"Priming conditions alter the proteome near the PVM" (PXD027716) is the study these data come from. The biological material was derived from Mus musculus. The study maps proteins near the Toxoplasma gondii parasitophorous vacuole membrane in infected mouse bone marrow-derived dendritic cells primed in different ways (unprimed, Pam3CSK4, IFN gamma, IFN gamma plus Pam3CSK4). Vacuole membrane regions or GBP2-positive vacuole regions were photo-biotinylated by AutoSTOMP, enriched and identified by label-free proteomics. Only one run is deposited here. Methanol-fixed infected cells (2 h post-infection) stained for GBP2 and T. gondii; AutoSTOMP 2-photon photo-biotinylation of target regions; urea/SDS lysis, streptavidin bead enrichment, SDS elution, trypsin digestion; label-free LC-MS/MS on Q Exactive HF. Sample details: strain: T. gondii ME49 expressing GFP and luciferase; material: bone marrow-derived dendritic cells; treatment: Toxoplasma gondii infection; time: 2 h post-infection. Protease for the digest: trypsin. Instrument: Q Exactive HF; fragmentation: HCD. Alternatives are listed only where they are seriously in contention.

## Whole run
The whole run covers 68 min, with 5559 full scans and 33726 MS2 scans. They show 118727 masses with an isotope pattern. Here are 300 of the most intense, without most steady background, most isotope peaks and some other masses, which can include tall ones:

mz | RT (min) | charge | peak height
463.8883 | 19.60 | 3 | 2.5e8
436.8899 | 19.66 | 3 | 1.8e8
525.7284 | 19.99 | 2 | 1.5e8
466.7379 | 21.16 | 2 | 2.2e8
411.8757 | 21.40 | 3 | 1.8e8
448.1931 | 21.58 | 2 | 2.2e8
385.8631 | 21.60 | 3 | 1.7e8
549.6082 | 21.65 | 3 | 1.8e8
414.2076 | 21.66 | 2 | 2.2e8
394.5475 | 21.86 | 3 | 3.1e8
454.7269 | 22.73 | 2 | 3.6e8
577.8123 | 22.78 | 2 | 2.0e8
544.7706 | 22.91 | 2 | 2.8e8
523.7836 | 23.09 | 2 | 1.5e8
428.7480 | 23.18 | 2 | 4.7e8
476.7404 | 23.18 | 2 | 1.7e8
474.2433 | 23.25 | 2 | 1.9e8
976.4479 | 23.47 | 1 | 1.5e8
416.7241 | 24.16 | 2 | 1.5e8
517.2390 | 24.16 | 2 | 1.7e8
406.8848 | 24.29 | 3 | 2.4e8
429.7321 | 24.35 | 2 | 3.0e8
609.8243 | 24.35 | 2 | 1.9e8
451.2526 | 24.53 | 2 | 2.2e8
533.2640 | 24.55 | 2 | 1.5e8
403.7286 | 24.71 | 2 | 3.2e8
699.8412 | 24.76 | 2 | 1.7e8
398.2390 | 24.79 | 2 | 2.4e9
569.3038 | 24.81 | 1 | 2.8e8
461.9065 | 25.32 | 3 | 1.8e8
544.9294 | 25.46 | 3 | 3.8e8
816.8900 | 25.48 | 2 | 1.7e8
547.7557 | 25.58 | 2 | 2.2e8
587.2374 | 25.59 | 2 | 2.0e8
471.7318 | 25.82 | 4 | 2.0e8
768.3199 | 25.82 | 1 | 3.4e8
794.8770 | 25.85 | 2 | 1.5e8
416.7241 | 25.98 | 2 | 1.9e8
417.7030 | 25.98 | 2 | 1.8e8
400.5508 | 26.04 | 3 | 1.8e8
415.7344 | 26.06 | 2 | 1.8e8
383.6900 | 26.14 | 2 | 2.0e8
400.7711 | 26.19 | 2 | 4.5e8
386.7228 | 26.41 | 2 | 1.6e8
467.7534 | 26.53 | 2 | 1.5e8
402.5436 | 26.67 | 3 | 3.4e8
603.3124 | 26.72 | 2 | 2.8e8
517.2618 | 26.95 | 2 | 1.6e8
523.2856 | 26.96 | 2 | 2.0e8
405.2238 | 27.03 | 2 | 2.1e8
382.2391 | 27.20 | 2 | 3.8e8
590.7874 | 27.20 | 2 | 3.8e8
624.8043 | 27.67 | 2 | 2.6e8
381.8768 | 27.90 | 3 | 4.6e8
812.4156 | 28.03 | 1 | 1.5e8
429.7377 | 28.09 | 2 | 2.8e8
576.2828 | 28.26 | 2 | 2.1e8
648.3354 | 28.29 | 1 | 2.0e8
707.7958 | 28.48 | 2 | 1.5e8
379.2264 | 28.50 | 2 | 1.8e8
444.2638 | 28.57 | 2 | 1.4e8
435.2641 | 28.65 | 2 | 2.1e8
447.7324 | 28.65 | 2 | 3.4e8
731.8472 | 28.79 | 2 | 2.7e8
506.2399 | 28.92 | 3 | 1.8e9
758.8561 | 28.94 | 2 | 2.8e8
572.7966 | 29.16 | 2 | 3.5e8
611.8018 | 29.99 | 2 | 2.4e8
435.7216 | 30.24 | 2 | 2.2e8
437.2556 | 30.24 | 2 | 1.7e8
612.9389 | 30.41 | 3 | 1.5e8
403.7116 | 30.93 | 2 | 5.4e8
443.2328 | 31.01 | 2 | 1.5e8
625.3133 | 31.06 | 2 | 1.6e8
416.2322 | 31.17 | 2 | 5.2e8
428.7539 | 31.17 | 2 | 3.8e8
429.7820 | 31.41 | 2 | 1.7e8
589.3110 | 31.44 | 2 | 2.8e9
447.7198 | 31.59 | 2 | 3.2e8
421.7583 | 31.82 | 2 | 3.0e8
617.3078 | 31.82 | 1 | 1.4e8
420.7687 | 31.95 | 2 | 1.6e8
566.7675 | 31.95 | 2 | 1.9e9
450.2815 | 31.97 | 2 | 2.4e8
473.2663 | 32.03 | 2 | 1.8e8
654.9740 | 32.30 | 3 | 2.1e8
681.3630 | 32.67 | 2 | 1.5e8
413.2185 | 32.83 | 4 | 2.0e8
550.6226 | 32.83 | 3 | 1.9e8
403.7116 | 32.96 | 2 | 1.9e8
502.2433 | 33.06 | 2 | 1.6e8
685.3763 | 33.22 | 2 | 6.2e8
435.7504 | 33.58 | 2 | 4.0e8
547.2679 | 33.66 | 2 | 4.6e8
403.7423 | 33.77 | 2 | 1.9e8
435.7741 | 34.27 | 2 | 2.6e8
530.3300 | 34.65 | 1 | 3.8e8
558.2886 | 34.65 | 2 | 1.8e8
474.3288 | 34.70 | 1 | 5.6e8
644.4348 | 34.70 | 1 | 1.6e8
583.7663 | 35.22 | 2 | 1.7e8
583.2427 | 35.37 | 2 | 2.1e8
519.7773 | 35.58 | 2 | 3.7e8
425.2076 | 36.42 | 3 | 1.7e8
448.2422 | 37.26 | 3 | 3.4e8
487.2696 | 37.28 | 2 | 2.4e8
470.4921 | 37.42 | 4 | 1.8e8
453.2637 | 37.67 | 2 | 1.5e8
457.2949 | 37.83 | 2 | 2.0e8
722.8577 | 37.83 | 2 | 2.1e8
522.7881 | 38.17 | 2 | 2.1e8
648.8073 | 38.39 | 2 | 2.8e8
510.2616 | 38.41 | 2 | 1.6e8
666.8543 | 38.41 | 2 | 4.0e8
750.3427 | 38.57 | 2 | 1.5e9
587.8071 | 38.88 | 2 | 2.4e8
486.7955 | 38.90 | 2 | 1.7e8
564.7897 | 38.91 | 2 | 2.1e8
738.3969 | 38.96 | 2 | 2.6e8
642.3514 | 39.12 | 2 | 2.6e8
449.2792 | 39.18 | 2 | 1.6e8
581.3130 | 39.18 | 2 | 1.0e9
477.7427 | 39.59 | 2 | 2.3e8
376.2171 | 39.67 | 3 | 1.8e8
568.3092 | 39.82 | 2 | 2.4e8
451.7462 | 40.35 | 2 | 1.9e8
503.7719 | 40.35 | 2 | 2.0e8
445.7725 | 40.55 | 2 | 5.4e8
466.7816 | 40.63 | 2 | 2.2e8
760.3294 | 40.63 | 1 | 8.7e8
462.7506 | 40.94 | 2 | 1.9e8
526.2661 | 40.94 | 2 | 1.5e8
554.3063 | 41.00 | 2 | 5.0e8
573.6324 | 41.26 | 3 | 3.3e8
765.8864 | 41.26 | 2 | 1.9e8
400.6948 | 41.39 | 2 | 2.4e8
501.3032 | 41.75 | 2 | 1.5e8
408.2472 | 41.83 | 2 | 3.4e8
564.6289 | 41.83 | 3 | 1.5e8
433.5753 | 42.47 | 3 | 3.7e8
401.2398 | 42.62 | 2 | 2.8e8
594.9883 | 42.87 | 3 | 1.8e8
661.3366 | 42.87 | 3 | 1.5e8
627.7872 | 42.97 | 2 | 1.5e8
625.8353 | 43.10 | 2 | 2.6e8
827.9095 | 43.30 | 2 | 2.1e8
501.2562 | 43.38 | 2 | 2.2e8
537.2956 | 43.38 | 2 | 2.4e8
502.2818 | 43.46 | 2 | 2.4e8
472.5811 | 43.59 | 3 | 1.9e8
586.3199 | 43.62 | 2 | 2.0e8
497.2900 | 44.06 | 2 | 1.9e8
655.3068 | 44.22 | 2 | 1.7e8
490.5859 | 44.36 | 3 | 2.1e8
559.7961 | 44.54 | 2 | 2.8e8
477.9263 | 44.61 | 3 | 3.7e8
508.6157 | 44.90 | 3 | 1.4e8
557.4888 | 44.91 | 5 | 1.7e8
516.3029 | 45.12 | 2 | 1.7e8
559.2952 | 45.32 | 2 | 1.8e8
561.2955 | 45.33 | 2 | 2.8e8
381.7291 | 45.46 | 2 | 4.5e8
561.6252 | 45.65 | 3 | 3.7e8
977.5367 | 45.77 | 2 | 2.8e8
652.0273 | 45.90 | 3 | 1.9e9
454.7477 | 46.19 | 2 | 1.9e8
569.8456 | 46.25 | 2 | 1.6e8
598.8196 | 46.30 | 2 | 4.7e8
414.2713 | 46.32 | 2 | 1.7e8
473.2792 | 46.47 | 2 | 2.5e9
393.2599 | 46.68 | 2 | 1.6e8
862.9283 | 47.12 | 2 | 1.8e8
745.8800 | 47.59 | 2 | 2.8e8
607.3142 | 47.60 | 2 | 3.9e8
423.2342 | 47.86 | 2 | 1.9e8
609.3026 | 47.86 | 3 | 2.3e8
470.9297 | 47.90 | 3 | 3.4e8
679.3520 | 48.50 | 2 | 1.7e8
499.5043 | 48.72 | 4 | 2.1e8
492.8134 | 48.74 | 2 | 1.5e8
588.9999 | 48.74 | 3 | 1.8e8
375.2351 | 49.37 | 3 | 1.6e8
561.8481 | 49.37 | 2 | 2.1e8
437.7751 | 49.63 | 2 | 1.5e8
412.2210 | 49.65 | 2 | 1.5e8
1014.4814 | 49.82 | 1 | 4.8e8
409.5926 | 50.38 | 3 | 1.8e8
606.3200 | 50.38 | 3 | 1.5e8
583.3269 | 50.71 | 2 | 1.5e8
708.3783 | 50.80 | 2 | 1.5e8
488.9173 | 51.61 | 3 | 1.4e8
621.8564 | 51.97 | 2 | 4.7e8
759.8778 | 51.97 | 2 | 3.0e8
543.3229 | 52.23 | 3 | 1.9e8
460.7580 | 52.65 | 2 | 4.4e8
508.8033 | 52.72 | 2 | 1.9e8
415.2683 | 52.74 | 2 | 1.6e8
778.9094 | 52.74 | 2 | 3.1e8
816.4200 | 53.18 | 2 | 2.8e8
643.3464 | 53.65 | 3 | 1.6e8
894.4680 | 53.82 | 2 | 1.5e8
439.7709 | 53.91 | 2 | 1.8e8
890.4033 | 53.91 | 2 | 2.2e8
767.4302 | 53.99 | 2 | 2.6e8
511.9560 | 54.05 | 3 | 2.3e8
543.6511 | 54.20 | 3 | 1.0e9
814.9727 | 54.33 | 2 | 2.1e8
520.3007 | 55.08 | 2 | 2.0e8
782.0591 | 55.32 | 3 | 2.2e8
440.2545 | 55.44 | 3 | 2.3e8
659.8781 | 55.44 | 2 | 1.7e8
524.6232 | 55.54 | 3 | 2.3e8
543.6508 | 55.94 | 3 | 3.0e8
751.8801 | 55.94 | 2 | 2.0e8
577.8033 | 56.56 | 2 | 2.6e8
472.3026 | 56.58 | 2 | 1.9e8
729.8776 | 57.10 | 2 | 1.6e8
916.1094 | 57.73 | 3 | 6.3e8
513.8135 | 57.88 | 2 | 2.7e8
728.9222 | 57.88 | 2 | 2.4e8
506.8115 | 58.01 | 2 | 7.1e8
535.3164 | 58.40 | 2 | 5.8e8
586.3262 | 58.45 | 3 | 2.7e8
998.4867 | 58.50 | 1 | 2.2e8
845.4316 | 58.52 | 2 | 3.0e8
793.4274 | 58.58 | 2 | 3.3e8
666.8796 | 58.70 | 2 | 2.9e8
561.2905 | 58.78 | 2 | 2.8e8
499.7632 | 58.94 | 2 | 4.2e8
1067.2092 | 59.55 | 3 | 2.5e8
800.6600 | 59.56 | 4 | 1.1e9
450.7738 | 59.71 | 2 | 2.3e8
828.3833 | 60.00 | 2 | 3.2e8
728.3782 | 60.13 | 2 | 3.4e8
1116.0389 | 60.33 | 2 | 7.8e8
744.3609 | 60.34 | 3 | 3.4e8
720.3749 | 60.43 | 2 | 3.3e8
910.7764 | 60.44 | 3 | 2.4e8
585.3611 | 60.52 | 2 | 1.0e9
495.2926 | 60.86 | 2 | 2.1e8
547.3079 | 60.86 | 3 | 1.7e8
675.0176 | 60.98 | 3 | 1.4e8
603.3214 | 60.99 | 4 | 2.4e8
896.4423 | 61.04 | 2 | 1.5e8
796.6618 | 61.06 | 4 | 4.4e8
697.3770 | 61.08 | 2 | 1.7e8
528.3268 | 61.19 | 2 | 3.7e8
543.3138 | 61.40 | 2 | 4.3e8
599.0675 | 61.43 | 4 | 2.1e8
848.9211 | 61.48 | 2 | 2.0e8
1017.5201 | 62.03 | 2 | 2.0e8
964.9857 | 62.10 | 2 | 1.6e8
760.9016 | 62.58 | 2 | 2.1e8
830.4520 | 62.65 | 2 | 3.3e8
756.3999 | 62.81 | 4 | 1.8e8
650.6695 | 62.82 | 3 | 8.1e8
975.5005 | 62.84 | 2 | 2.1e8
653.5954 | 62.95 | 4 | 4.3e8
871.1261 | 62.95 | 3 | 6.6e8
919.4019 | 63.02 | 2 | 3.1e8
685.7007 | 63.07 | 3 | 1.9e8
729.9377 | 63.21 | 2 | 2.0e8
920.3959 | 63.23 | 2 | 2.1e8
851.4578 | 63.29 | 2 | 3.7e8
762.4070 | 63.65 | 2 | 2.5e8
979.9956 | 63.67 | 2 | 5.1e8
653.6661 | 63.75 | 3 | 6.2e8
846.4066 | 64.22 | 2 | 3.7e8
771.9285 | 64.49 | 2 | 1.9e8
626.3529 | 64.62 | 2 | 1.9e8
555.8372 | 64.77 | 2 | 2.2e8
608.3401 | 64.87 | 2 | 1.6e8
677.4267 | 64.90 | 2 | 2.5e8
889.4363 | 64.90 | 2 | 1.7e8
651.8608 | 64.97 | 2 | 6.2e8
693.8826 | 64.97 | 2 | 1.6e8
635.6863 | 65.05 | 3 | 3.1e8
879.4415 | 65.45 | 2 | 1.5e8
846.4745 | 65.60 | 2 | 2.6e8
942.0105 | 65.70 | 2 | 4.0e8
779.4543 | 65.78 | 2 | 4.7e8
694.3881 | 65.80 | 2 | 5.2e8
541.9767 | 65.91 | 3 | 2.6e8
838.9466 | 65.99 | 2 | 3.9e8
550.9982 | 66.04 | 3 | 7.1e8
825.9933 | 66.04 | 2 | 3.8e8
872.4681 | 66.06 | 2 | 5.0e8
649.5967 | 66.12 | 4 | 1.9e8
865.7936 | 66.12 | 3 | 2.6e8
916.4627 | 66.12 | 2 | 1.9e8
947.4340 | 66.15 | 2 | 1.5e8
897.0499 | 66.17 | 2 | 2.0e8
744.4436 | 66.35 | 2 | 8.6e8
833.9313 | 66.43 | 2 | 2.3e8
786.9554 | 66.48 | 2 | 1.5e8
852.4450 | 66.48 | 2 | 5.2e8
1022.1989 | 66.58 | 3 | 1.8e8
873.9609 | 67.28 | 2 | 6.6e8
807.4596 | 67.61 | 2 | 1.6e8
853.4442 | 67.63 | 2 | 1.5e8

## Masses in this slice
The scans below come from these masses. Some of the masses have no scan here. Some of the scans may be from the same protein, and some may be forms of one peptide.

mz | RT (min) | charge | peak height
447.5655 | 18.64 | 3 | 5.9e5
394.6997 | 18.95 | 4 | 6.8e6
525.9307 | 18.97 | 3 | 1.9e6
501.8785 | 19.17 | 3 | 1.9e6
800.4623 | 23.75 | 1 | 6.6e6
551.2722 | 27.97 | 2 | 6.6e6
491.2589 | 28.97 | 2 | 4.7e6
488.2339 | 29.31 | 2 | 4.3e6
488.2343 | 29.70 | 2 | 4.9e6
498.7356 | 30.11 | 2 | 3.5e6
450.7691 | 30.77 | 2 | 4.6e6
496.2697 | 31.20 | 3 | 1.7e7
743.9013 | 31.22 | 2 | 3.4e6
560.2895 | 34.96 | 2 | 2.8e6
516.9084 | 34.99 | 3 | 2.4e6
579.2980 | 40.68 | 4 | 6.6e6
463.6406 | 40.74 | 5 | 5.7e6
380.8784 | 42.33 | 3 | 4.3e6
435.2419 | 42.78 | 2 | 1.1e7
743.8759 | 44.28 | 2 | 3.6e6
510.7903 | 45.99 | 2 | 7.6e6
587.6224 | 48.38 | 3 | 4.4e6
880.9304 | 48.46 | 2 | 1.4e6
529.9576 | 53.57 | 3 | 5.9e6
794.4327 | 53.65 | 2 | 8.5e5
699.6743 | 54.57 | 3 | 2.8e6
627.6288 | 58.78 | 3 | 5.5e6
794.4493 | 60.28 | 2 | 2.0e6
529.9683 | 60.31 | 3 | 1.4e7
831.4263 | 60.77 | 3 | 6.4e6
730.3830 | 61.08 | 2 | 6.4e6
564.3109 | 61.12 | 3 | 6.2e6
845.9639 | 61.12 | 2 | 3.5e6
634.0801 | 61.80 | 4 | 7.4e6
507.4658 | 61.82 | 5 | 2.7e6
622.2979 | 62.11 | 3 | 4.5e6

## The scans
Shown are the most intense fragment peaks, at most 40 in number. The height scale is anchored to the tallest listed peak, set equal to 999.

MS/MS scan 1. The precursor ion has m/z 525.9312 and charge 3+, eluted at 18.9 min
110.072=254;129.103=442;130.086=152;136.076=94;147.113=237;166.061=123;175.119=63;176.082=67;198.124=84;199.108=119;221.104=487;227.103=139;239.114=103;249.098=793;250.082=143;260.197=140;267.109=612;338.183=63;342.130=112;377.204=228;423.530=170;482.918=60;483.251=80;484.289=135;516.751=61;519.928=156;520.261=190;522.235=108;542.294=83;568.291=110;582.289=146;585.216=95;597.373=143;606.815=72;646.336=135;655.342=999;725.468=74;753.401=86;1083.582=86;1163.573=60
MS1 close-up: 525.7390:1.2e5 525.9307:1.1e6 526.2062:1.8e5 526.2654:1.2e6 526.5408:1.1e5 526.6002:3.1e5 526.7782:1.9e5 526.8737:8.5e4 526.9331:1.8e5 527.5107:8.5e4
Peak identities:
  110.07 H immonium
  129.10 y1-H2O
  130.09 y1-NH3
  147.11 y1
  199.11 internal PE-CO
  227.10 internal PE
  239.11 a2
  249.10 b2-H2O
  260.20 y2
  267.11 b2
  338.18 internal LSH
  342.13 internal PED
  482.92 y12+++
  483.25 y12+++ isotope
  484.29 y4
  519.93 prec-H2O+++
  520.26 prec-NH3+++
  542.29 y9++
  585.22 internal PEDQD
  597.37 y5
  606.82 y10++
  646.34 y11-H2O++
  655.34 y11++
  725.47 y6
  1083.58 y9
Candidate sequences:
1. EHPEDQDKLSHLK - 99%
Source protein: Dedicator of cytokinesis protein 2 (Dock2, Q8C3J5)

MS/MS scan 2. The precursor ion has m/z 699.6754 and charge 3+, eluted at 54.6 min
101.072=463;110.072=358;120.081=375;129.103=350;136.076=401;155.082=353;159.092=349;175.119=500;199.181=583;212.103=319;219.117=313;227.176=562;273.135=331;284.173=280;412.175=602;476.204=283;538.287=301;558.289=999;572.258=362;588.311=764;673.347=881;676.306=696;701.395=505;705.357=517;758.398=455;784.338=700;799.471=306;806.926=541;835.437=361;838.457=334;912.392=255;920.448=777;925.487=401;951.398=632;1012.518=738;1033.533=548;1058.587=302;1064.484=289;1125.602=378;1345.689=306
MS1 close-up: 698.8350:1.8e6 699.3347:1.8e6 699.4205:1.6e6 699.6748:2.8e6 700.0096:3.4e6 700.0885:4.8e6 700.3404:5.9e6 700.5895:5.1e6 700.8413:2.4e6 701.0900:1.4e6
Peak identities:
  101.07 Q immonium
  120.08 F immonium
  129.10 y1-H2O
  412.18 b6++
  476.20 b7++
  558.29 y5
  676.31 b5
  705.36 y6
  920.45 y8
  951.40 b7
  1033.53 y9
  1064.48 b8
Candidate sequences:
1. REDFQM(ox)QLLSQFPNAEK - 90%
Source protein: Dedicator of cytokinesis protein 2 (Dock2, Q8C3J5)
Probable second peptide in the scan: NWRDPDQTDGPGLGYLSSHIANVER/4 at m/z 700.09, with y1 175.12, b4 572.26, y5 588.31, y6 701.40, b6 784.34, y7 838.46, b7 912.39, y8 925.49, y9 1012.52, y10 1125.60, y12 1345.69

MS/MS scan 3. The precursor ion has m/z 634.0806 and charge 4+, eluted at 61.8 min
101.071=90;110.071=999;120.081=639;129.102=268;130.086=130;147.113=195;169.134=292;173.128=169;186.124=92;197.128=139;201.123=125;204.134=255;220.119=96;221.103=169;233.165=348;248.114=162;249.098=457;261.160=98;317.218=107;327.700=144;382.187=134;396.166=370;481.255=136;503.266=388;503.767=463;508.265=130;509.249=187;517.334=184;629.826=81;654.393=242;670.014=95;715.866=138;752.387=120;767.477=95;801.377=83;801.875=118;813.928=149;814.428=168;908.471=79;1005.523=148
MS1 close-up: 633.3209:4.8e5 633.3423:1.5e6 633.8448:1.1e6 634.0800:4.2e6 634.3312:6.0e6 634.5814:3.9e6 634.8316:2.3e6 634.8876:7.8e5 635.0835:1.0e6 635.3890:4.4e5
Peak identities:
  101.07 a1
  110.07 H immonium
  120.08 F immonium
  129.10 y1-H2O
  130.09 y1-NH3
  147.11 y1
  169.13 internal PV-CO
  173.13 internal SL-CO
  186.12 y2-H2O
  197.13 internal PV
  201.12 internal SL
  204.13 y2
  233.17 internal FI-CO
  248.11 b2-H2O
  249.10 b2-NH3
  261.16 internal FI
  317.22 y3
  327.70 y6++
  382.19 internal PFH
  396.17 b3-NH3
  481.26 internal FHPV
  508.27 b4-H2O
  509.25 b4-NH3
  517.33 y5
  629.83 prec-NH3++++
  654.39 y6
  670.01 y18+++
  715.87 y13++
  752.39 b6-H2O
  767.48 y7
  801.38 b14-H2O++
  801.88 b14-NH3++
  813.93 y15++
  814.43 y15++ isotope
Candidate sequences:
1. QHFIPFHPVSAENDFLHSLLGK - 90%
Source protein: Dedicator of cytokinesis protein 2 (Dock2, Q8C3J5)

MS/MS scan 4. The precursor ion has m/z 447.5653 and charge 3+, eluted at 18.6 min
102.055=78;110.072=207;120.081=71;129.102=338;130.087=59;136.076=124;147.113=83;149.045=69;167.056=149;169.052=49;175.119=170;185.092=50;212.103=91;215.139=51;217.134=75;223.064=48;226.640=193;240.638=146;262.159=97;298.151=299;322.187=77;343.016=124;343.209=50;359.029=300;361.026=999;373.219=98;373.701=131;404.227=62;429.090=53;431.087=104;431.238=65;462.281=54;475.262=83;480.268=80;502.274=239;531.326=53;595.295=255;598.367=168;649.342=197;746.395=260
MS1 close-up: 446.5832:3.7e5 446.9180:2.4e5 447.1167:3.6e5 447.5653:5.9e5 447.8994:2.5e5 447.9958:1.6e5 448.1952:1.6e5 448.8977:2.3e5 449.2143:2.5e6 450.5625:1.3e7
Peak identities:
  110.07 H immonium
  120.08 b2-NH3++
  175.12 y1
  240.64 b4++
  298.15 b5++
  343.21 b3
  373.70 y6++
  431.24 y3
  480.27 b4
  502.27 y4
  595.30 b5
  649.34 y5
  746.40 y6
Candidate sequences:
1. RVSHDPFAQQR - 99%
Source protein: Receptor-interacting serine/threonine-protein kinase 1 (Ripk1, Q60855)

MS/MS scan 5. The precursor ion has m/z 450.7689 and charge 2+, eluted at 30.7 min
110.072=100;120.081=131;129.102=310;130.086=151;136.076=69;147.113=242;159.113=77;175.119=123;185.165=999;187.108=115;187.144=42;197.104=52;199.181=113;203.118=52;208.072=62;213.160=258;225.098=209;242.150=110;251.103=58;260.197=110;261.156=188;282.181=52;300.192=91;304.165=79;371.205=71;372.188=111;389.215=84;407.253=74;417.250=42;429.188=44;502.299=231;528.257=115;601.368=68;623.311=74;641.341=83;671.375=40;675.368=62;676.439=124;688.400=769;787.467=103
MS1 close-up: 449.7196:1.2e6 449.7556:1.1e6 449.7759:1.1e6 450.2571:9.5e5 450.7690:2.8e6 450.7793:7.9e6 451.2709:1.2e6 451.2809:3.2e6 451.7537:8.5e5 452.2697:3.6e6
Peak identities:
  110.07 H immonium
  120.08 F immonium
  129.10 y1-H2O
  130.09 y1-NH3
  147.11 y1
  197.10 a2
  225.10 b2
  260.20 y2
  304.17 internal GFV
  407.25 y7++
  417.25 internal GFVI
  429.19 b4
  528.26 b5
  641.34 b6
  676.44 y6
Candidate sequences:
1. SHGFVILK - 99%
Source protein: Receptor-interacting serine/threonine-protein kinase 1 (Ripk1, Q60855)

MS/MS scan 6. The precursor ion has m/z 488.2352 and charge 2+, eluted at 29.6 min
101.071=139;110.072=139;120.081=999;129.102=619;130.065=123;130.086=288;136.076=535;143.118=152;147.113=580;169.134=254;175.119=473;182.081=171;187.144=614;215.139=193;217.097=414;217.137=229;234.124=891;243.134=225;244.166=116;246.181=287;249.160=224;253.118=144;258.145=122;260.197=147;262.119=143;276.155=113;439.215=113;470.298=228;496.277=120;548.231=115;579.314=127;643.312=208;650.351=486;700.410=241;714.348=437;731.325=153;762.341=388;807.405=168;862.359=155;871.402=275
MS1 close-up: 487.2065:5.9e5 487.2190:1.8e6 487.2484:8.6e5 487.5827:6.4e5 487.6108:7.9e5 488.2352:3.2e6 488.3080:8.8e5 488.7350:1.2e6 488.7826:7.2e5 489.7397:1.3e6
Peak identities:
  120.08 F immonium
  129.10 y1-H2O
  130.09 y1-NH3
  136.08 Y immonium
  147.11 y1
  234.12 a2
  246.18 y2
  262.12 b2
  496.28 y4
  579.31 y5-CH4SO
  643.31 y5
  650.35 y6-CH4SO
  714.35 y6
Candidate sequences:
1. NFAM(ox)SYVK - 99%
Source protein: Dedicator of cytokinesis protein 2 (Dock2, Q8C3J5)

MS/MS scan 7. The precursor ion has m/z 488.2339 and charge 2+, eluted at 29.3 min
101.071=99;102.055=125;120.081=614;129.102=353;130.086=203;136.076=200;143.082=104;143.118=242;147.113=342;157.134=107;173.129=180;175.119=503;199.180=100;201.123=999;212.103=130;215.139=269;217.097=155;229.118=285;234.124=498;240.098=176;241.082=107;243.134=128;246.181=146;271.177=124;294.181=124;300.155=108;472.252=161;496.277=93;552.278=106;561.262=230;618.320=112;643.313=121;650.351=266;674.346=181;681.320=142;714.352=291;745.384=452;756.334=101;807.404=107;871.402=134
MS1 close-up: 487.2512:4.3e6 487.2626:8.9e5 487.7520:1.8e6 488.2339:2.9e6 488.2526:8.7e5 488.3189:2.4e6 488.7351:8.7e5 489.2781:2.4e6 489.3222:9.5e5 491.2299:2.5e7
Same precursor as scan 6 and at about the same time. Shared peaks include scan 6's y1, y2, y4, y5 and y6.
Peak identities:
  120.08 F immonium
  129.10 y1-H2O
  130.09 y1-NH3
  136.08 Y immonium
  147.11 y1
  234.12 a2
  246.18 y2
  496.28 y4
  643.31 y5
  650.35 y6-CH4SO
  714.35 y6
Candidate sequences:
1. NFAM(ox)SYVK - 99%
Source protein: Dedicator of cytokinesis protein 2 (Dock2, Q8C3J5)
Probable second peptide in the scan: DIAIEQER/2 at m/z 487.25, with y1 175.12, b2 229.12, b3 300.16, y4 561.26, y5 674.35, y6 745.38

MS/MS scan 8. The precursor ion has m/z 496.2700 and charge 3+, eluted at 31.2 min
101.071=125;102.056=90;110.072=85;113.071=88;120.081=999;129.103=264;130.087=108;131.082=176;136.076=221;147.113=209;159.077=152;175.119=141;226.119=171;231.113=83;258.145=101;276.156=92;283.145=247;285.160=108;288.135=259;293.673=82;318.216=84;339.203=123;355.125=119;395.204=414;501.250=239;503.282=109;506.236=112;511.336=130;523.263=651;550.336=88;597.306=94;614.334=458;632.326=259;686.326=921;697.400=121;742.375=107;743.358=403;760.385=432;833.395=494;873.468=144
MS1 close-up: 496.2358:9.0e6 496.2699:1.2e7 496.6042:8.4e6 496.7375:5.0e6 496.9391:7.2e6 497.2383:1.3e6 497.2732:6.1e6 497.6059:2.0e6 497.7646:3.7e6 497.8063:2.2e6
Peak identities:
  101.07 Q immonium
  102.06 E immonium
  129.10 y1-H2O
  130.09 y1-NH3
  147.11 y1
  258.15 y2-H2O
  276.16 y2
  339.20 internal PQL
  501.25 b4
  503.28 y4
  550.34 b5-CH4SO
  597.31 b5-NH3
  614.33 b5
  632.33 y5
  742.38 y6-H2O
  743.36 y6-NH3
  760.39 y6
  873.47 y7
Candidate sequences:
1. M(ox)KPQLLQENLEK - 99%
Source protein: Dedicator of cytokinesis protein 2 (Dock2, Q8C3J5)
Probable second peptide in the scan: GTFYQGYR/2 at m/z 496.24, with b2 159.08, y1 175.12, y3 395.20, y4 523.26, y5 686.33, y6 833.40

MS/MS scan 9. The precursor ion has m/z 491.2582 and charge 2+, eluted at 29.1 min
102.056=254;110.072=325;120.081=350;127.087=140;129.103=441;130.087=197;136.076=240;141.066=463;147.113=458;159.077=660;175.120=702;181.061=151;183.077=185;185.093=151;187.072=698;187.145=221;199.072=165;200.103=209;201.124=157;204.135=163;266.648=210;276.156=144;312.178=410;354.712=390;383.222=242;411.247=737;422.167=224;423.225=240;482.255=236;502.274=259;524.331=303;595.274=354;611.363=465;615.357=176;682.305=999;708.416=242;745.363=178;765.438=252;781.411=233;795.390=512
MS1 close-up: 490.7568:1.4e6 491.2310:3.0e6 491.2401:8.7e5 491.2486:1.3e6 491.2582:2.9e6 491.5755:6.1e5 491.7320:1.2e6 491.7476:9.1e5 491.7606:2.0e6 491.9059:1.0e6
Peak identities:
  120.08 F immonium
  129.10 y1-H2O
  130.09 y1-NH3
  147.11 y1
  187.15 a2
  204.14 y2
  383.22 b4
  482.26 prec-H2O++
Candidate sequences:
1. TIPAFM(ox)TGK - 90%
Source protein: V-type proton ATPase 116 kDa subunit a 4 (Atp6v0a4, Q920R6)
Probable second peptide in the scan: GELSGDFEK/2 at m/z 491.23, with b2 187.07, y2 276.16, y3 423.23, y5 595.27, y6 682.31, y7 795.39

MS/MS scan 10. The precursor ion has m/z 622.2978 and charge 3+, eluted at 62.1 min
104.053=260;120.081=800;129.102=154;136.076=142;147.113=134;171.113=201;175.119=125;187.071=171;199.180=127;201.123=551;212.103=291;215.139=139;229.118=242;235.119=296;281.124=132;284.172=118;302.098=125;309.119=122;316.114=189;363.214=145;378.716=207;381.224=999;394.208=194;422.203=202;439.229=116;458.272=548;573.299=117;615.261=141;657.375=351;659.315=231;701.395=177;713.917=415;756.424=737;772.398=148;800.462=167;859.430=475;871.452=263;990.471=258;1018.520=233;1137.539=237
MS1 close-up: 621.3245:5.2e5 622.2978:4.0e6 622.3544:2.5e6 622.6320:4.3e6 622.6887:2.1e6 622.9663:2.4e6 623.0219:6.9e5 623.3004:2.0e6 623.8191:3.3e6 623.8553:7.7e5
Peak identities:
  104.05 M immonium
  120.08 F immonium
  129.10 y1-H2O
  136.08 Y immonium
  147.11 y1
  171.11 b2
  284.17 y2
  302.10 internal GED
  316.11 internal EDA
  363.21 y3-H2O
  381.22 y3
  615.26 b6
  659.32 y5
  772.40 y6
  859.43 y7
  990.47 y8
  1137.54 y9
Candidate sequences:
1. IGEDAELFMSLYDPHK - 99%
Source protein: Dedicator of cytokinesis protein 2 (Dock2, Q8C3J5)

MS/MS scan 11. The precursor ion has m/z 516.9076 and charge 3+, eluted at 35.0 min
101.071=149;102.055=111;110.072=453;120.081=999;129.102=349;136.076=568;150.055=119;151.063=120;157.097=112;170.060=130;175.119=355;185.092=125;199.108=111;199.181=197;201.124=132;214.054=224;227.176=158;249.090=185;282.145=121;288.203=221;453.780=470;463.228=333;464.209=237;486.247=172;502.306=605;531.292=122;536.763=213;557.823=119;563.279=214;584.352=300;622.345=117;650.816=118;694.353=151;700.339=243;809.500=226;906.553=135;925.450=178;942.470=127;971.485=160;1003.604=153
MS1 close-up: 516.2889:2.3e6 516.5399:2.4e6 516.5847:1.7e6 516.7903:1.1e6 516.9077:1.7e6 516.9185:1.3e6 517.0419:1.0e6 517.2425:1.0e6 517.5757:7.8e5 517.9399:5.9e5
Peak identities:
  101.07 Q immonium
  110.07 H immonium
  120.08 F immonium
  175.12 y1
  185.09 b2-CH4SO
  249.09 b2
  282.15 y5++
  463.23 y8++
  464.21 y4
  536.76 y9++
  563.28 y5
  650.82 y11++
  700.34 y6
  925.45 y8
Candidate sequences:
1. TM(ox)LDFPQHVSSDR - 99%
Source protein: Neurolysin, mitochondrial (Nln, Q91YP2)
Probable second peptide in the scan: ILEPTTFQEPPPKPSRPK/4 at m/z 516.29, with b2 227.18, y5 584.35, y7 809.50, y8 906.55, y9 1003.60

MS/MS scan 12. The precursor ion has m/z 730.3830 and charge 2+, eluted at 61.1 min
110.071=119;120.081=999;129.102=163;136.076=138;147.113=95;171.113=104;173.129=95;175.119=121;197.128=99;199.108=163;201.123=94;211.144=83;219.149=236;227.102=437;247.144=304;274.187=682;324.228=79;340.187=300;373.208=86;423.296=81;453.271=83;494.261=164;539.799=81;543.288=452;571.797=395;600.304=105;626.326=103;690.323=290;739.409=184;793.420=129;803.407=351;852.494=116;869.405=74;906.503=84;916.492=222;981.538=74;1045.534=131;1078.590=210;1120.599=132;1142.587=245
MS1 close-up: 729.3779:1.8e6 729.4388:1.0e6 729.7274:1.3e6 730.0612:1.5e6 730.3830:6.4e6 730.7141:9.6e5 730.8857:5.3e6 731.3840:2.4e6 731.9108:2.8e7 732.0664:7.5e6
Peak identities:
  120.08 F immonium
  171.11 b2
  175.12 y1
  199.11 internal PE-CO
  227.10 internal PE
  274.19 y2
  340.19 internal PEI
  453.27 internal PEII
  539.80 y10-CH4SO++
  543.29 y5
  571.80 y10++
  600.30 internal PEIIM(ox)
  626.33 y6-CH4SO
  690.32 y6
  739.41 y7-CH4SO
  803.41 y7
  852.49 y8-CH4SO
  916.49 y8
  981.54 y9-CH4SO
  1045.53 y9
  1078.59 y10-CH4SO
  1142.59 y10
Candidate sequences:
1. LGFPEIIM(ox)PGDVR - 99%
Source protein: Dedicator of cytokinesis protein 2 (Dock2, Q8C3J5)

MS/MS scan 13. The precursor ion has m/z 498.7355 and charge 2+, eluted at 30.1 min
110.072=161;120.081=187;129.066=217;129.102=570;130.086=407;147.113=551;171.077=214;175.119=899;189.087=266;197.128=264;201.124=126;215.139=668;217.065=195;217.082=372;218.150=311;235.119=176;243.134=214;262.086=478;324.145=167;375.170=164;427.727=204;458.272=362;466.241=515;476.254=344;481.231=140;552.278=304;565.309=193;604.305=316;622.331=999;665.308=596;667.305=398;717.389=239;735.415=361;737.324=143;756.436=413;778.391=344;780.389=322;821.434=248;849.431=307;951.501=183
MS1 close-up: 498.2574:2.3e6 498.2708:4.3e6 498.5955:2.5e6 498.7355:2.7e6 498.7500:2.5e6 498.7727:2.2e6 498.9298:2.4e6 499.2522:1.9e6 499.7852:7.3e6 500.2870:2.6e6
Peak identities:
  120.08 F immonium
  129.10 y1-H2O
  130.09 y1-NH3
  147.11 y1
  189.09 a2
  217.08 b2
  552.28 y6
  667.31 y7
  780.39 y8
Candidate sequences:
1. TDLDSGGFGK - 90%
Source protein: Receptor-interacting serine/threonine-protein kinase 1 (Ripk1, Q60855)
Probable second peptide in the scan: M(ox)NLGVGAYR/2 at m/z 498.75, with y1 175.12, b2 262.09, b3 375.17, y4 466.24, y5 565.31, y6 622.33, y7 735.42

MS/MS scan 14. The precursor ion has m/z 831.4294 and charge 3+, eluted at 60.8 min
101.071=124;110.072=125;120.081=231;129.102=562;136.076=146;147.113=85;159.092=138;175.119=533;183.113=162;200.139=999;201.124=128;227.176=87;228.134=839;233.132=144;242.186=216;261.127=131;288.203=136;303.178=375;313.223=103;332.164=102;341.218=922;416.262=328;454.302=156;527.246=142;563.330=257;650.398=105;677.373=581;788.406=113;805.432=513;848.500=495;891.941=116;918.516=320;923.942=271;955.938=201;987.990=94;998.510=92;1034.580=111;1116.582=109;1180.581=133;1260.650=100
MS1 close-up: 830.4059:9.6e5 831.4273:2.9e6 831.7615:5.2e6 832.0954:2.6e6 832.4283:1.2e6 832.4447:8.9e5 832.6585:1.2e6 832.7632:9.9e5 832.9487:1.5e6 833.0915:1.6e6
Peak identities:
  101.07 Q immonium
  120.08 F immonium
  175.12 y1
  183.11 internal SL-H2O
  200.14 a2
  201.12 internal SL
  227.18 internal LI
  228.13 b2
  233.13 internal M(ox)L-CO
  242.19 internal LK
  261.13 internal M(ox)L
  303.18 y2
  313.22 a3
  341.22 b3
  416.26 y3
  454.30 b4
  527.25 internal PGGSLD
  563.33 y4
  677.37 y5
  788.41 y6-NH3
  805.43 y6
  918.52 y7
  923.94 y17-CH4SO++
  955.94 y17++
  1116.58 y9-CH4SO
  1180.58 y9
Candidate sequences:
1. NLILKPGGSLDGM(ox)DM(ox)LQNFLQR - 99%
Source protein: Neurolysin, mitochondrial (Nln, Q91YP2)

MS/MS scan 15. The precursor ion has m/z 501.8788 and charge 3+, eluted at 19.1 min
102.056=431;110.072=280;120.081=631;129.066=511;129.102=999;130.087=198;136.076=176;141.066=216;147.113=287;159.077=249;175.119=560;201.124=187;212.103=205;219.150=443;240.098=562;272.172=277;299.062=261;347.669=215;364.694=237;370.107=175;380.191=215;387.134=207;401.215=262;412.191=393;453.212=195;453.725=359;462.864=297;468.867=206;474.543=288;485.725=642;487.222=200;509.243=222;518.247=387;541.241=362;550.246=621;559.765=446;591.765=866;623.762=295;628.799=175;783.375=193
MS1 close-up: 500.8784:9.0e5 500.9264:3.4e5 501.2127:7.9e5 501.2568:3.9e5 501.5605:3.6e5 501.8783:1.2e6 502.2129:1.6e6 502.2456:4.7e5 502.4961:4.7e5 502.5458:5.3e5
Peak identities:
  102.06 a1
  120.08 F immonium
  175.12 y1
  240.10 b2-H2O
  347.67 y5++
  380.19 y6-CH4SO++
  387.13 b3-H2O
  412.19 y6++
  453.73 y7-CH4SO++
  485.73 y7++
  518.25 y8-CH4SO++
  541.24 y8-H2O++
  550.25 y8++
  591.77 y9-CH4SO++
  623.76 y9++
Candidate sequences:
1. EQM(ox)EFEESM(ox)RR - 99%
Source protein: Dedicator of cytokinesis protein 2 (Dock2, Q8C3J5)

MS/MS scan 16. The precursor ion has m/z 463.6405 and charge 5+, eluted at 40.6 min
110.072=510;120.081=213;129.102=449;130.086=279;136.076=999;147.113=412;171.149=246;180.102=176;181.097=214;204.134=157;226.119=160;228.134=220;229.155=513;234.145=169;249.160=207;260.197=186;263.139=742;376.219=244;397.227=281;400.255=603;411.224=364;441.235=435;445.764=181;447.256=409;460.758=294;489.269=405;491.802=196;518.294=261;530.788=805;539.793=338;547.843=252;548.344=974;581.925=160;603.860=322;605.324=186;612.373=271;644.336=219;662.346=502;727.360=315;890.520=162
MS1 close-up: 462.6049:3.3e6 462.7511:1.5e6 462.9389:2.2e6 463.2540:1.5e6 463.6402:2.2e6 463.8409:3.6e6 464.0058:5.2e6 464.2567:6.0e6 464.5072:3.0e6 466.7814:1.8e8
Peak identities:
  110.07 H immonium
  129.10 y1-H2O
  130.09 y1-NH3
  136.08 Y immonium
  147.11 y1
  260.20 y2
  581.93 b15+++
  727.36 b7-CH4SO
Candidate sequences:
1. LM(ox)KEDGTTLHDGYHELVVLK - 60%
Source protein: Dedicator of cytokinesis protein 2 (Dock2, Q8C3J5), if the peptide is right
Probable second peptide in the scan: RFHPPSVVGTLGSAAAASK/4 at m/z 464.01, with y2 234.15, y4 376.22, b3 441.24, y5 447.26, y6 518.29, y7 605.32, y8 662.35

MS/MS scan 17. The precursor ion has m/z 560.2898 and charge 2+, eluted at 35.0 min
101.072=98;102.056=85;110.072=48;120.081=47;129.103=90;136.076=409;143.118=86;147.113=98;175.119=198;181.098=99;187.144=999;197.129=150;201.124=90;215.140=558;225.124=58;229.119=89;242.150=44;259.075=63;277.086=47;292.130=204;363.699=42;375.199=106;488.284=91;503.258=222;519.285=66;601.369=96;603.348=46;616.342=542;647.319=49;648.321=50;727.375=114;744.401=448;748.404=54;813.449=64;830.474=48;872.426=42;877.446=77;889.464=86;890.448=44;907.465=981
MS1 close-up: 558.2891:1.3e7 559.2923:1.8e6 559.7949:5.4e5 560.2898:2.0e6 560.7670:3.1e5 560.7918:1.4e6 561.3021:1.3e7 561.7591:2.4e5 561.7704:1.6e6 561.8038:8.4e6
Peak identities:
  102.06 a1
  129.10 y1-H2O
  147.11 y1
  215.14 a2
  225.12 b2-H2O
  488.28 y4
  601.37 y5
  748.40 y6
  813.45 y7-CH4SO
  877.45 y7
Candidate sequences:
1. EIEM(ox)LNNLK - 99%
Source protein: Dedicator of cytokinesis protein 2 (Dock2, Q8C3J5)

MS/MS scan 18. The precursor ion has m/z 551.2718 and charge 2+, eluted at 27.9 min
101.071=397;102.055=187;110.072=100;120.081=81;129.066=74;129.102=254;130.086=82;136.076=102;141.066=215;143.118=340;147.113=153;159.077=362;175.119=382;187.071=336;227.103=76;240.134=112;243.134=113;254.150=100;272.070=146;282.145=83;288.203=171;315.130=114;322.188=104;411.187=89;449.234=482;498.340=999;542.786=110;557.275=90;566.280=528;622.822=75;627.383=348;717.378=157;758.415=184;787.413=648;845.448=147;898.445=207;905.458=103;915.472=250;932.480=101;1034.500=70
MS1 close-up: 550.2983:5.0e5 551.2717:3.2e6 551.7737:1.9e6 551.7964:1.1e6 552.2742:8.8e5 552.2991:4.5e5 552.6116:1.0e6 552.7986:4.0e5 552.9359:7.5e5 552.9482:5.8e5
Peak identities:
  101.07 Q immonium
  102.06 E immonium
  159.08 a2
  175.12 y1
  187.07 b2
  227.10 internal EP
  288.20 y2
  315.13 b3
  449.23 y7-H2O++
  498.34 y4
  627.38 y5
  787.41 y6
  898.45 y7-NH3
  915.47 y7
Candidate sequences:
1. GEQC(cam)EPILR - 99%
Source protein: Dedicator of cytokinesis protein 2 (Dock2, Q8C3J5)

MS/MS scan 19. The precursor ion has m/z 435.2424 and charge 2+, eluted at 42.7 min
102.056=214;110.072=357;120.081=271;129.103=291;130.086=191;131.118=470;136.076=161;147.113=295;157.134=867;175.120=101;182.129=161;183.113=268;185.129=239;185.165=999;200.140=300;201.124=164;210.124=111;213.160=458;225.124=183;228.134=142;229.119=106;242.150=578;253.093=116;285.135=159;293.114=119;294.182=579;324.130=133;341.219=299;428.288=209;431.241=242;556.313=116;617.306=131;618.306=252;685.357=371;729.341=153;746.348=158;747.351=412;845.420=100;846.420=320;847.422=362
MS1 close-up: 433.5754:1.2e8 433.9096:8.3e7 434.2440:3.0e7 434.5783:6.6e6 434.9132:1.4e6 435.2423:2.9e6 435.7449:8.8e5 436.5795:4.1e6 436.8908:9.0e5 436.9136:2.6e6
Peak identities:
  102.06 E immonium
  120.08 F immonium
  129.10 y1-H2O
  130.09 y1-NH3
  136.08 Y immonium
  147.11 y1
  157.13 a2
  185.13 b2
  294.18 y2
  556.31 y4
  685.36 y5
Candidate sequences:
1. ALEYVFK - 95%
Source protein: Dedicator of cytokinesis protein 2 (Dock2, Q8C3J5)

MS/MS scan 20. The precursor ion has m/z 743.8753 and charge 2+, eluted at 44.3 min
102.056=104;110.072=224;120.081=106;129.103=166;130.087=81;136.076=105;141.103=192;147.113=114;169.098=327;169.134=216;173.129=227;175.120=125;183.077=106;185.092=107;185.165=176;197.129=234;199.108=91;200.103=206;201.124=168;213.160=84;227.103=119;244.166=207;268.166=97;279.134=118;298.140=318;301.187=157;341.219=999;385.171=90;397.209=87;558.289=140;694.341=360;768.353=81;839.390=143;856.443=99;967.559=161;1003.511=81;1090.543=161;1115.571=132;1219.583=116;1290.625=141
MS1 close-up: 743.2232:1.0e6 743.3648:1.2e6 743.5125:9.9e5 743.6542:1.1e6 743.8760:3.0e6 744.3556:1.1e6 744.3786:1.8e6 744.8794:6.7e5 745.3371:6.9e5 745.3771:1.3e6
Peak identities:
  102.06 E immonium
  120.08 F immonium
  129.10 y1-H2O
  130.09 y1-NH3
  141.10 internal PA-CO
  147.11 y1
  169.10 internal PA
  169.13 a2
  197.13 b2
  244.17 y2
  268.17 b3
  298.14 internal PAE
  341.22 y3
  385.17 internal PAES
  397.21 b4
  694.34 y13++
  856.44 y8
  1003.51 y9
  1090.54 y10
  1219.58 y11
  1290.63 y12
Candidate sequences:
1. VPAESFDLESAPPK - 99%
Source protein: Dedicator of cytokinesis protein 2 (Dock2, Q8C3J5)

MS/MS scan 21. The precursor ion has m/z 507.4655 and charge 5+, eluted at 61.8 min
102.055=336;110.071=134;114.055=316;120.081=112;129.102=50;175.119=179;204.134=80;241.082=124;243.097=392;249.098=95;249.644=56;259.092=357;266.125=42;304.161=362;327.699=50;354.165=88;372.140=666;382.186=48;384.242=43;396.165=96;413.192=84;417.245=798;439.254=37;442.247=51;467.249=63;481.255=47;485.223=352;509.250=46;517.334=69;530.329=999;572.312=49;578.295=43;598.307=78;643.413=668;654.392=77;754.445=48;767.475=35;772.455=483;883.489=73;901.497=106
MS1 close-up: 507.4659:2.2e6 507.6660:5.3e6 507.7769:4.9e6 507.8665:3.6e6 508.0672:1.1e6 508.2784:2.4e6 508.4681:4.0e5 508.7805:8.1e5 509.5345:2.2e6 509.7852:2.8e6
Same neutral mass as scan 3, at another charge and at about the same time. The peaks in common include scan 3's y2, y5, y6, y6++ and y7.
Peak identities:
  102.06 E immonium
  110.07 H immonium
  120.08 F immonium
  129.10 y1-H2O
  204.13 y2
  249.10 b2-NH3
  266.13 b2
  327.70 y6++
  384.24 y7++
  396.17 b3-NH3
  413.19 b3
  509.25 b4-NH3
  517.33 y5
  572.31 y10++
  654.39 y6
  767.48 y7
Candidate sequences:
1. QHFIPFHPVSAENDFLHSLLGK - 90%
Source protein: Dedicator of cytokinesis protein 2 (Dock2, Q8C3J5)

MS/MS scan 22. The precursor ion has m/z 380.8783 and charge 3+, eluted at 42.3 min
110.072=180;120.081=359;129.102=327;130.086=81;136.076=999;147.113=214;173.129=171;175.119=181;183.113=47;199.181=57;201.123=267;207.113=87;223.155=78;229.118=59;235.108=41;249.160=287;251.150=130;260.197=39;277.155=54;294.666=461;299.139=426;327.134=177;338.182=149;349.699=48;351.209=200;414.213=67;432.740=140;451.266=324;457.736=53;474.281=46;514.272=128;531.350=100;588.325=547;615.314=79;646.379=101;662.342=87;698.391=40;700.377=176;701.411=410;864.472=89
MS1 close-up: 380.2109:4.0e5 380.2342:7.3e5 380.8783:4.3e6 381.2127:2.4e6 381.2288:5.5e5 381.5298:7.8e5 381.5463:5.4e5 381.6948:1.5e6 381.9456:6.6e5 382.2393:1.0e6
Peak identities:
  110.07 H immonium
  136.08 Y immonium
  175.12 y1
  223.16 internal LH-CO
  249.16 a2
  251.15 internal LH
  277.16 b2
  294.67 y4++
  299.14 internal YY-CO
  327.13 internal YY
  338.18 y2
  351.21 y5++
  414.21 internal YLH
  432.74 y6++
  451.27 y3
  514.27 y7++
  588.33 y4
  701.41 y5
  864.47 y6
Candidate sequences:
1. IYYLHIYR - 99%
Source protein: SLAM family member 5 (Cd84, Q18PI6)

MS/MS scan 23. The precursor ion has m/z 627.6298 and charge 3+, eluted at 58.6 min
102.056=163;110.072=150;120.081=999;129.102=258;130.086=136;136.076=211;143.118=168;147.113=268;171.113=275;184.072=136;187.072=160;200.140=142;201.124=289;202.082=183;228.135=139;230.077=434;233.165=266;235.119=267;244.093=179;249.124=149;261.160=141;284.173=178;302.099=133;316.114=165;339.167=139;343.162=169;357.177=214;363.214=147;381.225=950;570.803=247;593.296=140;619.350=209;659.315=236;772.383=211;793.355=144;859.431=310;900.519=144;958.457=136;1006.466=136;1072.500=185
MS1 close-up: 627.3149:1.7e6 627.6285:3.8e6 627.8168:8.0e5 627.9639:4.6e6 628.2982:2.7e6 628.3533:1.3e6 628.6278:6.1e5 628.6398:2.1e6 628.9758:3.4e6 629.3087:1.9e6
Compared with scan 10, this peptide measures about 16.00 Da heavier. Recurring here: scan 10's b2, y1, y2, y3, y5 and y7. Shifted by that mass: that scan's y8 to 1006.47.
Peak identities:
  102.06 E immonium
  110.07 H immonium
  120.08 F immonium
  129.10 y1-H2O
  130.09 y1-NH3
  136.08 Y immonium
  143.12 a2
  147.11 y1
  171.11 b2
  187.07 internal GE
  201.12 internal SL
  233.17 internal LF-CO
  235.12 internal PH
  261.16 internal LF
  284.17 y2
  302.10 internal GED
  316.11 internal EDA
  363.21 y3-H2O
  381.23 y3
  659.32 y5
  859.43 y7
  958.46 b9-CH4SO
  1006.47 y8
Candidate sequences:
1. IGEDAELFM(ox)SLYDPHK - 90%
Source protein: Dedicator of cytokinesis protein 2 (Dock2, Q8C3J5)

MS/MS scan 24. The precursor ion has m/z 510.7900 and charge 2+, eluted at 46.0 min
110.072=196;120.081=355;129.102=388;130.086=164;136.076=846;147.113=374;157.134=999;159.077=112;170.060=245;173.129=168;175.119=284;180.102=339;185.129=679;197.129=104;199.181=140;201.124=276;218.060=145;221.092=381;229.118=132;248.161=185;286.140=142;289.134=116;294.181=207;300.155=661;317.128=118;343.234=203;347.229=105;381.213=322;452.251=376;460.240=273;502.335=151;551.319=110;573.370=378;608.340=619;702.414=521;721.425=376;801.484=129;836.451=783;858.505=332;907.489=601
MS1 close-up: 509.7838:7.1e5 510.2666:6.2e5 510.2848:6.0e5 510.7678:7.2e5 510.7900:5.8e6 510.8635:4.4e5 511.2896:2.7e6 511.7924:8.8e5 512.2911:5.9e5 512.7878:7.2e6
Peak identities:
  120.08 F immonium
  129.10 y1-H2O
  130.09 y1-NH3
  147.11 y1
  157.13 a2
  159.08 internal AS
  185.13 b2
  201.12 internal DL-CO
  229.12 internal DL
  286.14 internal DLG
  294.18 y2
  300.16 b3
  381.21 y3
  452.25 y4
  551.32 y5
  608.34 y6
  721.43 y7
  836.45 y8
  907.49 y9
Candidate sequences:
1. IADLGVASFK - 99%
Source protein: Receptor-interacting serine/threonine-protein kinase 1 (Ripk1, Q60855)

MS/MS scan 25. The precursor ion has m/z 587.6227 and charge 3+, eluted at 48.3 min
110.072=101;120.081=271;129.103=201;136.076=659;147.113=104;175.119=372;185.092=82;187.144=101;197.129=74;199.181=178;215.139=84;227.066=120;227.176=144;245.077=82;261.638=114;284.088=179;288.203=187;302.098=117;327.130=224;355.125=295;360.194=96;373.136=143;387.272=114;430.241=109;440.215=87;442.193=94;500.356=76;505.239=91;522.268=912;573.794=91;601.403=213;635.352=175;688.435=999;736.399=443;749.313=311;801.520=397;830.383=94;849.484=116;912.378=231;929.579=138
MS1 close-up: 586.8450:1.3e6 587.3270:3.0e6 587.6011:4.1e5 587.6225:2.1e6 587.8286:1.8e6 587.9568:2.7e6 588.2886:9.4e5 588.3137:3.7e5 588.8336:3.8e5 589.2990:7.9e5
Peak identities:
  136.08 Y immonium
  175.12 y1
  185.09 internal PS
  187.14 internal LT-CO
  197.13 internal LT-H2O
  215.14 internal LT
  261.64 y4++
  360.19 y6-NH3++
  505.24 y4-NH3
  522.27 y4
  635.35 y5
  736.40 y6
  749.31 b7
  849.48 y7
  912.38 b8
Candidate sequences:
1. KM(ox)EDASAYLTLPSYR - 90%
Source protein: Dedicator of cytokinesis protein 2 (Dock2, Q8C3J5)
Probable second peptide in the scan: EDGAISTIVLR/2 at m/z 587.33, with b2 245.08, y2 288.20, b3 302.10, b4 373.14, y3 387.27, y4 500.36, y5 601.40, y6 688.44, y7 801.52, y9 929.58

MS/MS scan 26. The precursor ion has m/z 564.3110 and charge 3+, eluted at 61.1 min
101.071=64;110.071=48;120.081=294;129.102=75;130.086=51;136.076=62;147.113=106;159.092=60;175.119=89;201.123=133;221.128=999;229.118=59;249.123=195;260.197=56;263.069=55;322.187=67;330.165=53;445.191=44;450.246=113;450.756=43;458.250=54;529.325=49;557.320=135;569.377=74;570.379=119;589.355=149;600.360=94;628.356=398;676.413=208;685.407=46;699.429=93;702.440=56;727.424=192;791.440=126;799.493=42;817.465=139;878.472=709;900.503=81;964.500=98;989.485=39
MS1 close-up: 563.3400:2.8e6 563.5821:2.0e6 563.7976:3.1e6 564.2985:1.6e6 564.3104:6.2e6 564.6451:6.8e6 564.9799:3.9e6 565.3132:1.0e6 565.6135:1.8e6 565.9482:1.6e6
Peak identities:
  120.08 F immonium
  129.10 y1-H2O
  130.09 y1-NH3
  147.11 y1
  260.20 y2
  330.17 internal DIT
  445.19 internal DITD
  458.25 b4
  529.33 a5
  557.32 b5
  589.36 y5
  600.36 a6
  628.36 b6
  685.41 y6-NH3
  699.43 a7
  702.44 y6
  727.42 b7
  817.47 y7
  900.50 y8-CH4SO
  964.50 y8
  989.49 b9
Candidate sequences:
1. RPFGVAVM(ox)DITDIIK - 99%
Source protein: Dedicator of cytokinesis protein 2 (Dock2, Q8C3J5)

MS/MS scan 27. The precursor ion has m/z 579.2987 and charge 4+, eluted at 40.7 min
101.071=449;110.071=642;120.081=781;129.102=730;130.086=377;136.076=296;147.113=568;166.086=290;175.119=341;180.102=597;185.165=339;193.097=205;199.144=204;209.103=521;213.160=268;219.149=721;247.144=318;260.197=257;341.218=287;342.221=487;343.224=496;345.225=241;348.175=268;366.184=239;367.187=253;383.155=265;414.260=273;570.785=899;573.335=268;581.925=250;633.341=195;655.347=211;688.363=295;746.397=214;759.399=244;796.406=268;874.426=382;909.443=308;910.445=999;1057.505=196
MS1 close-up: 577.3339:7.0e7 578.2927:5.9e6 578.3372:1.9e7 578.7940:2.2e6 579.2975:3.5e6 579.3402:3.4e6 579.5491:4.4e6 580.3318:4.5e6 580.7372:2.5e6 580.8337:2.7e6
Peak identities:
  110.07 H immonium
  129.10 y1-H2O
  130.09 y1-NH3
  136.08 Y immonium
  147.11 y1
  260.20 y2
  342.22 y6-NH3++
  581.93 b15+++
  655.35 y11++
Candidate sequences:
1. LM(ox)KEDGTTLHDGYHELVVLK - 60%
Source protein: Dedicator of cytokinesis protein 2 (Dock2, Q8C3J5), if the peptide is right

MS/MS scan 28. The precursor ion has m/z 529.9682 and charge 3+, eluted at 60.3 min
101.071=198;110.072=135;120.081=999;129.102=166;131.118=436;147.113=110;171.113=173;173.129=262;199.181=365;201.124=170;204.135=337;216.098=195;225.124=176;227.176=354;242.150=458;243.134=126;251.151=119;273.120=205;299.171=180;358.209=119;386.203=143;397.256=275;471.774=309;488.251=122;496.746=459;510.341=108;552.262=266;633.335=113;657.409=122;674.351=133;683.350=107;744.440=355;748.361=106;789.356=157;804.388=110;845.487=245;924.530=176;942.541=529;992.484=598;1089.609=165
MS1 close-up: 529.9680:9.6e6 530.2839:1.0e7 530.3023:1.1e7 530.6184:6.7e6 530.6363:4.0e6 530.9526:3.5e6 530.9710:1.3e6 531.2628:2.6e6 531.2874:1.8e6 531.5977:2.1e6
Peak identities:
  101.07 Q immonium
  110.07 H immonium
  120.08 F immonium
  129.10 y1-H2O
  147.11 y1
  171.11 internal GI
  173.13 a2
  201.12 b2
  216.10 internal SQ
  251.15 internal IH
  273.12 internal SQG
  299.17 internal QGI
  358.21 a4
  386.20 b4
  397.26 y3
  471.77 y8++
  510.34 y4
  657.41 y5
  683.35 internal PTSFIH
  744.44 y6
  845.49 y7
  924.53 y8-H2O
  942.54 y8
  1089.61 y9
Candidate sequences:
1. LSQGIFPTSFIHLK - 99%
Source protein: Dedicator of cytokinesis protein 2 (Dock2, Q8C3J5)

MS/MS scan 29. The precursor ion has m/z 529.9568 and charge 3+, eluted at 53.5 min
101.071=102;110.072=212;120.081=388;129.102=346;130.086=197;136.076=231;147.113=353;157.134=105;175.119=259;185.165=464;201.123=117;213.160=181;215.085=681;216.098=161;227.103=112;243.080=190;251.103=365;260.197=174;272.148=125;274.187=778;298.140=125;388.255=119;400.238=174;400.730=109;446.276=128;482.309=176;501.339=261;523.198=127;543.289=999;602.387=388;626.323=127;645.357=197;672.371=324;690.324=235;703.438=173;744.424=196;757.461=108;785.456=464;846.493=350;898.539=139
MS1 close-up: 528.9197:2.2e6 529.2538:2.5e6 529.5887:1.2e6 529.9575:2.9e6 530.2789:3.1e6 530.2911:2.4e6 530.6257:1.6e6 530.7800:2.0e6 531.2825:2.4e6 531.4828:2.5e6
Compared with scan 12, the neutral mass is about 128.10 Da heavier. Shared peaks include that scan's y1, y2, y5 and y6.
Peak identities:
  120.08 F immonium
  175.12 y1
  272.15 y5++
  274.19 y2
  446.28 b4
  543.29 y5
  626.32 y6-CH4SO
  672.37 b6
  690.32 y6
  757.46 a7
  785.46 b7
  898.54 b8
Candidate sequences:
1. KLGFPEIIM(ox)PGDVR - 99%
Source protein: Dedicator of cytokinesis protein 2 (Dock2, Q8C3J5)

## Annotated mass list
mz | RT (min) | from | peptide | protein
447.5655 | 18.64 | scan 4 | RVSHDPFAQQR | Ripk1
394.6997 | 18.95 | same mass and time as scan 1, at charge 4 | EHPEDQDKLSHLK | Dock2
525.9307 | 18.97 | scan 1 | EHPEDQDKLSHLK | Dock2
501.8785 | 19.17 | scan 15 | EQM(ox)EFEESM(ox)RR | Dock2
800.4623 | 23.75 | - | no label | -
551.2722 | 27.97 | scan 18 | GEQC(cam)EPILR | Dock2
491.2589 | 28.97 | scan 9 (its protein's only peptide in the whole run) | TIPAFM(ox)TGK | Atp6v0a4 (rests on one peptide)
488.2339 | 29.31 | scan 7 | NFAM(ox)SYVK | Dock2
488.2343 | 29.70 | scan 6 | NFAM(ox)SYVK | Dock2
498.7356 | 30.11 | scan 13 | TDLDSGGFGK | Ripk1
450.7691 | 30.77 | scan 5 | SHGFVILK | Ripk1
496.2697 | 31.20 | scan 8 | M(ox)KPQLLQENLEK | Dock2
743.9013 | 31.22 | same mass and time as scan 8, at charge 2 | M(ox)KPQLLQENLEK | Dock2
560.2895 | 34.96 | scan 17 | EIEM(ox)LNNLK | Dock2
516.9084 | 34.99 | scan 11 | TM(ox)LDFPQHVSSDR | Nln
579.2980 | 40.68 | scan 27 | LM(ox)KEDGTTLHDGYHELVVLK (uncertain) | Dock2, if the peptide is right
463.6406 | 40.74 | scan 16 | LM(ox)KEDGTTLHDGYHELVVLK (uncertain) | Dock2, if the peptide is right
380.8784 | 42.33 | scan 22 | IYYLHIYR | Cd84
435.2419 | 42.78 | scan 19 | ALEYVFK | Dock2
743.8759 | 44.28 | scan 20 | VPAESFDLESAPPK | Dock2
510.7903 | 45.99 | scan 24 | IADLGVASFK | Ripk1
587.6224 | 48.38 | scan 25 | KM(ox)EDASAYLTLPSYR | Dock2
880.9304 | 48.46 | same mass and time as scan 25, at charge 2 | KM(ox)EDASAYLTLPSYR | Dock2
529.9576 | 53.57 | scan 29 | KLGFPEIIM(ox)PGDVR | Dock2
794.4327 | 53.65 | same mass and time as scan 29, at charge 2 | KLGFPEIIM(ox)PGDVR | Dock2
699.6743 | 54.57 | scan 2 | REDFQM(ox)QLLSQFPNAEK | Dock2
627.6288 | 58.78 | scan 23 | IGEDAELFM(ox)SLYDPHK | Dock2
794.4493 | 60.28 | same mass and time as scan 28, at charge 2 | LSQGIFPTSFIHLK | Dock2
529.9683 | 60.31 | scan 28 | LSQGIFPTSFIHLK | Dock2
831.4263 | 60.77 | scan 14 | NLILKPGGSLDGM(ox)DM(ox)LQNFLQR | Nln
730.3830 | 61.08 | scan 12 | LGFPEIIM(ox)PGDVR | Dock2
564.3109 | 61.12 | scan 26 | RPFGVAVM(ox)DITDIIK | Dock2
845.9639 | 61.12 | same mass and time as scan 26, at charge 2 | RPFGVAVM(ox)DITDIIK | Dock2
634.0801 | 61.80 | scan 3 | QHFIPFHPVSAENDFLHSLLGK | Dock2
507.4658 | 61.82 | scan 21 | QHFIPFHPVSAENDFLHSLLGK | Dock2
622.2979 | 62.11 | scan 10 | IGEDAELFMSLYDPHK | Dock2

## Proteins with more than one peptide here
- Scans 1, 2, 3, 6, 7, 8, 10, 12, 15, 17, 18, 19, 20, 21, 23, 25, 26, 28 and 29: 16 peptides of Dedicator of cytokinesis protein 2 (Dock2, Q8C3J5). These scans cover residues 54-67, 234-249, 269-277, 321-335, 345-366, 410-423, 526-533, 558-572, 625-636, 727-735, 739-745, 762-772, 1370-1386, 1557-1569 and 1660-1673 of its 1828 residues. Scans 16 and 27 may belong here too.
- Scans 4, 5, 13 and 24: 4 peptides of Receptor-interacting serine/threonine-protein kinase 1 (Ripk1, Q60855). These scans cover residues 21-30, 38-45, 154-163 and 413-423 of its 656 residues.
- Scans 11 and 14: 2 peptides of Neurolysin, mitochondrial (Nln, Q91YP2). These scans cover residues 104-116 and 667-688 of its 704 residues.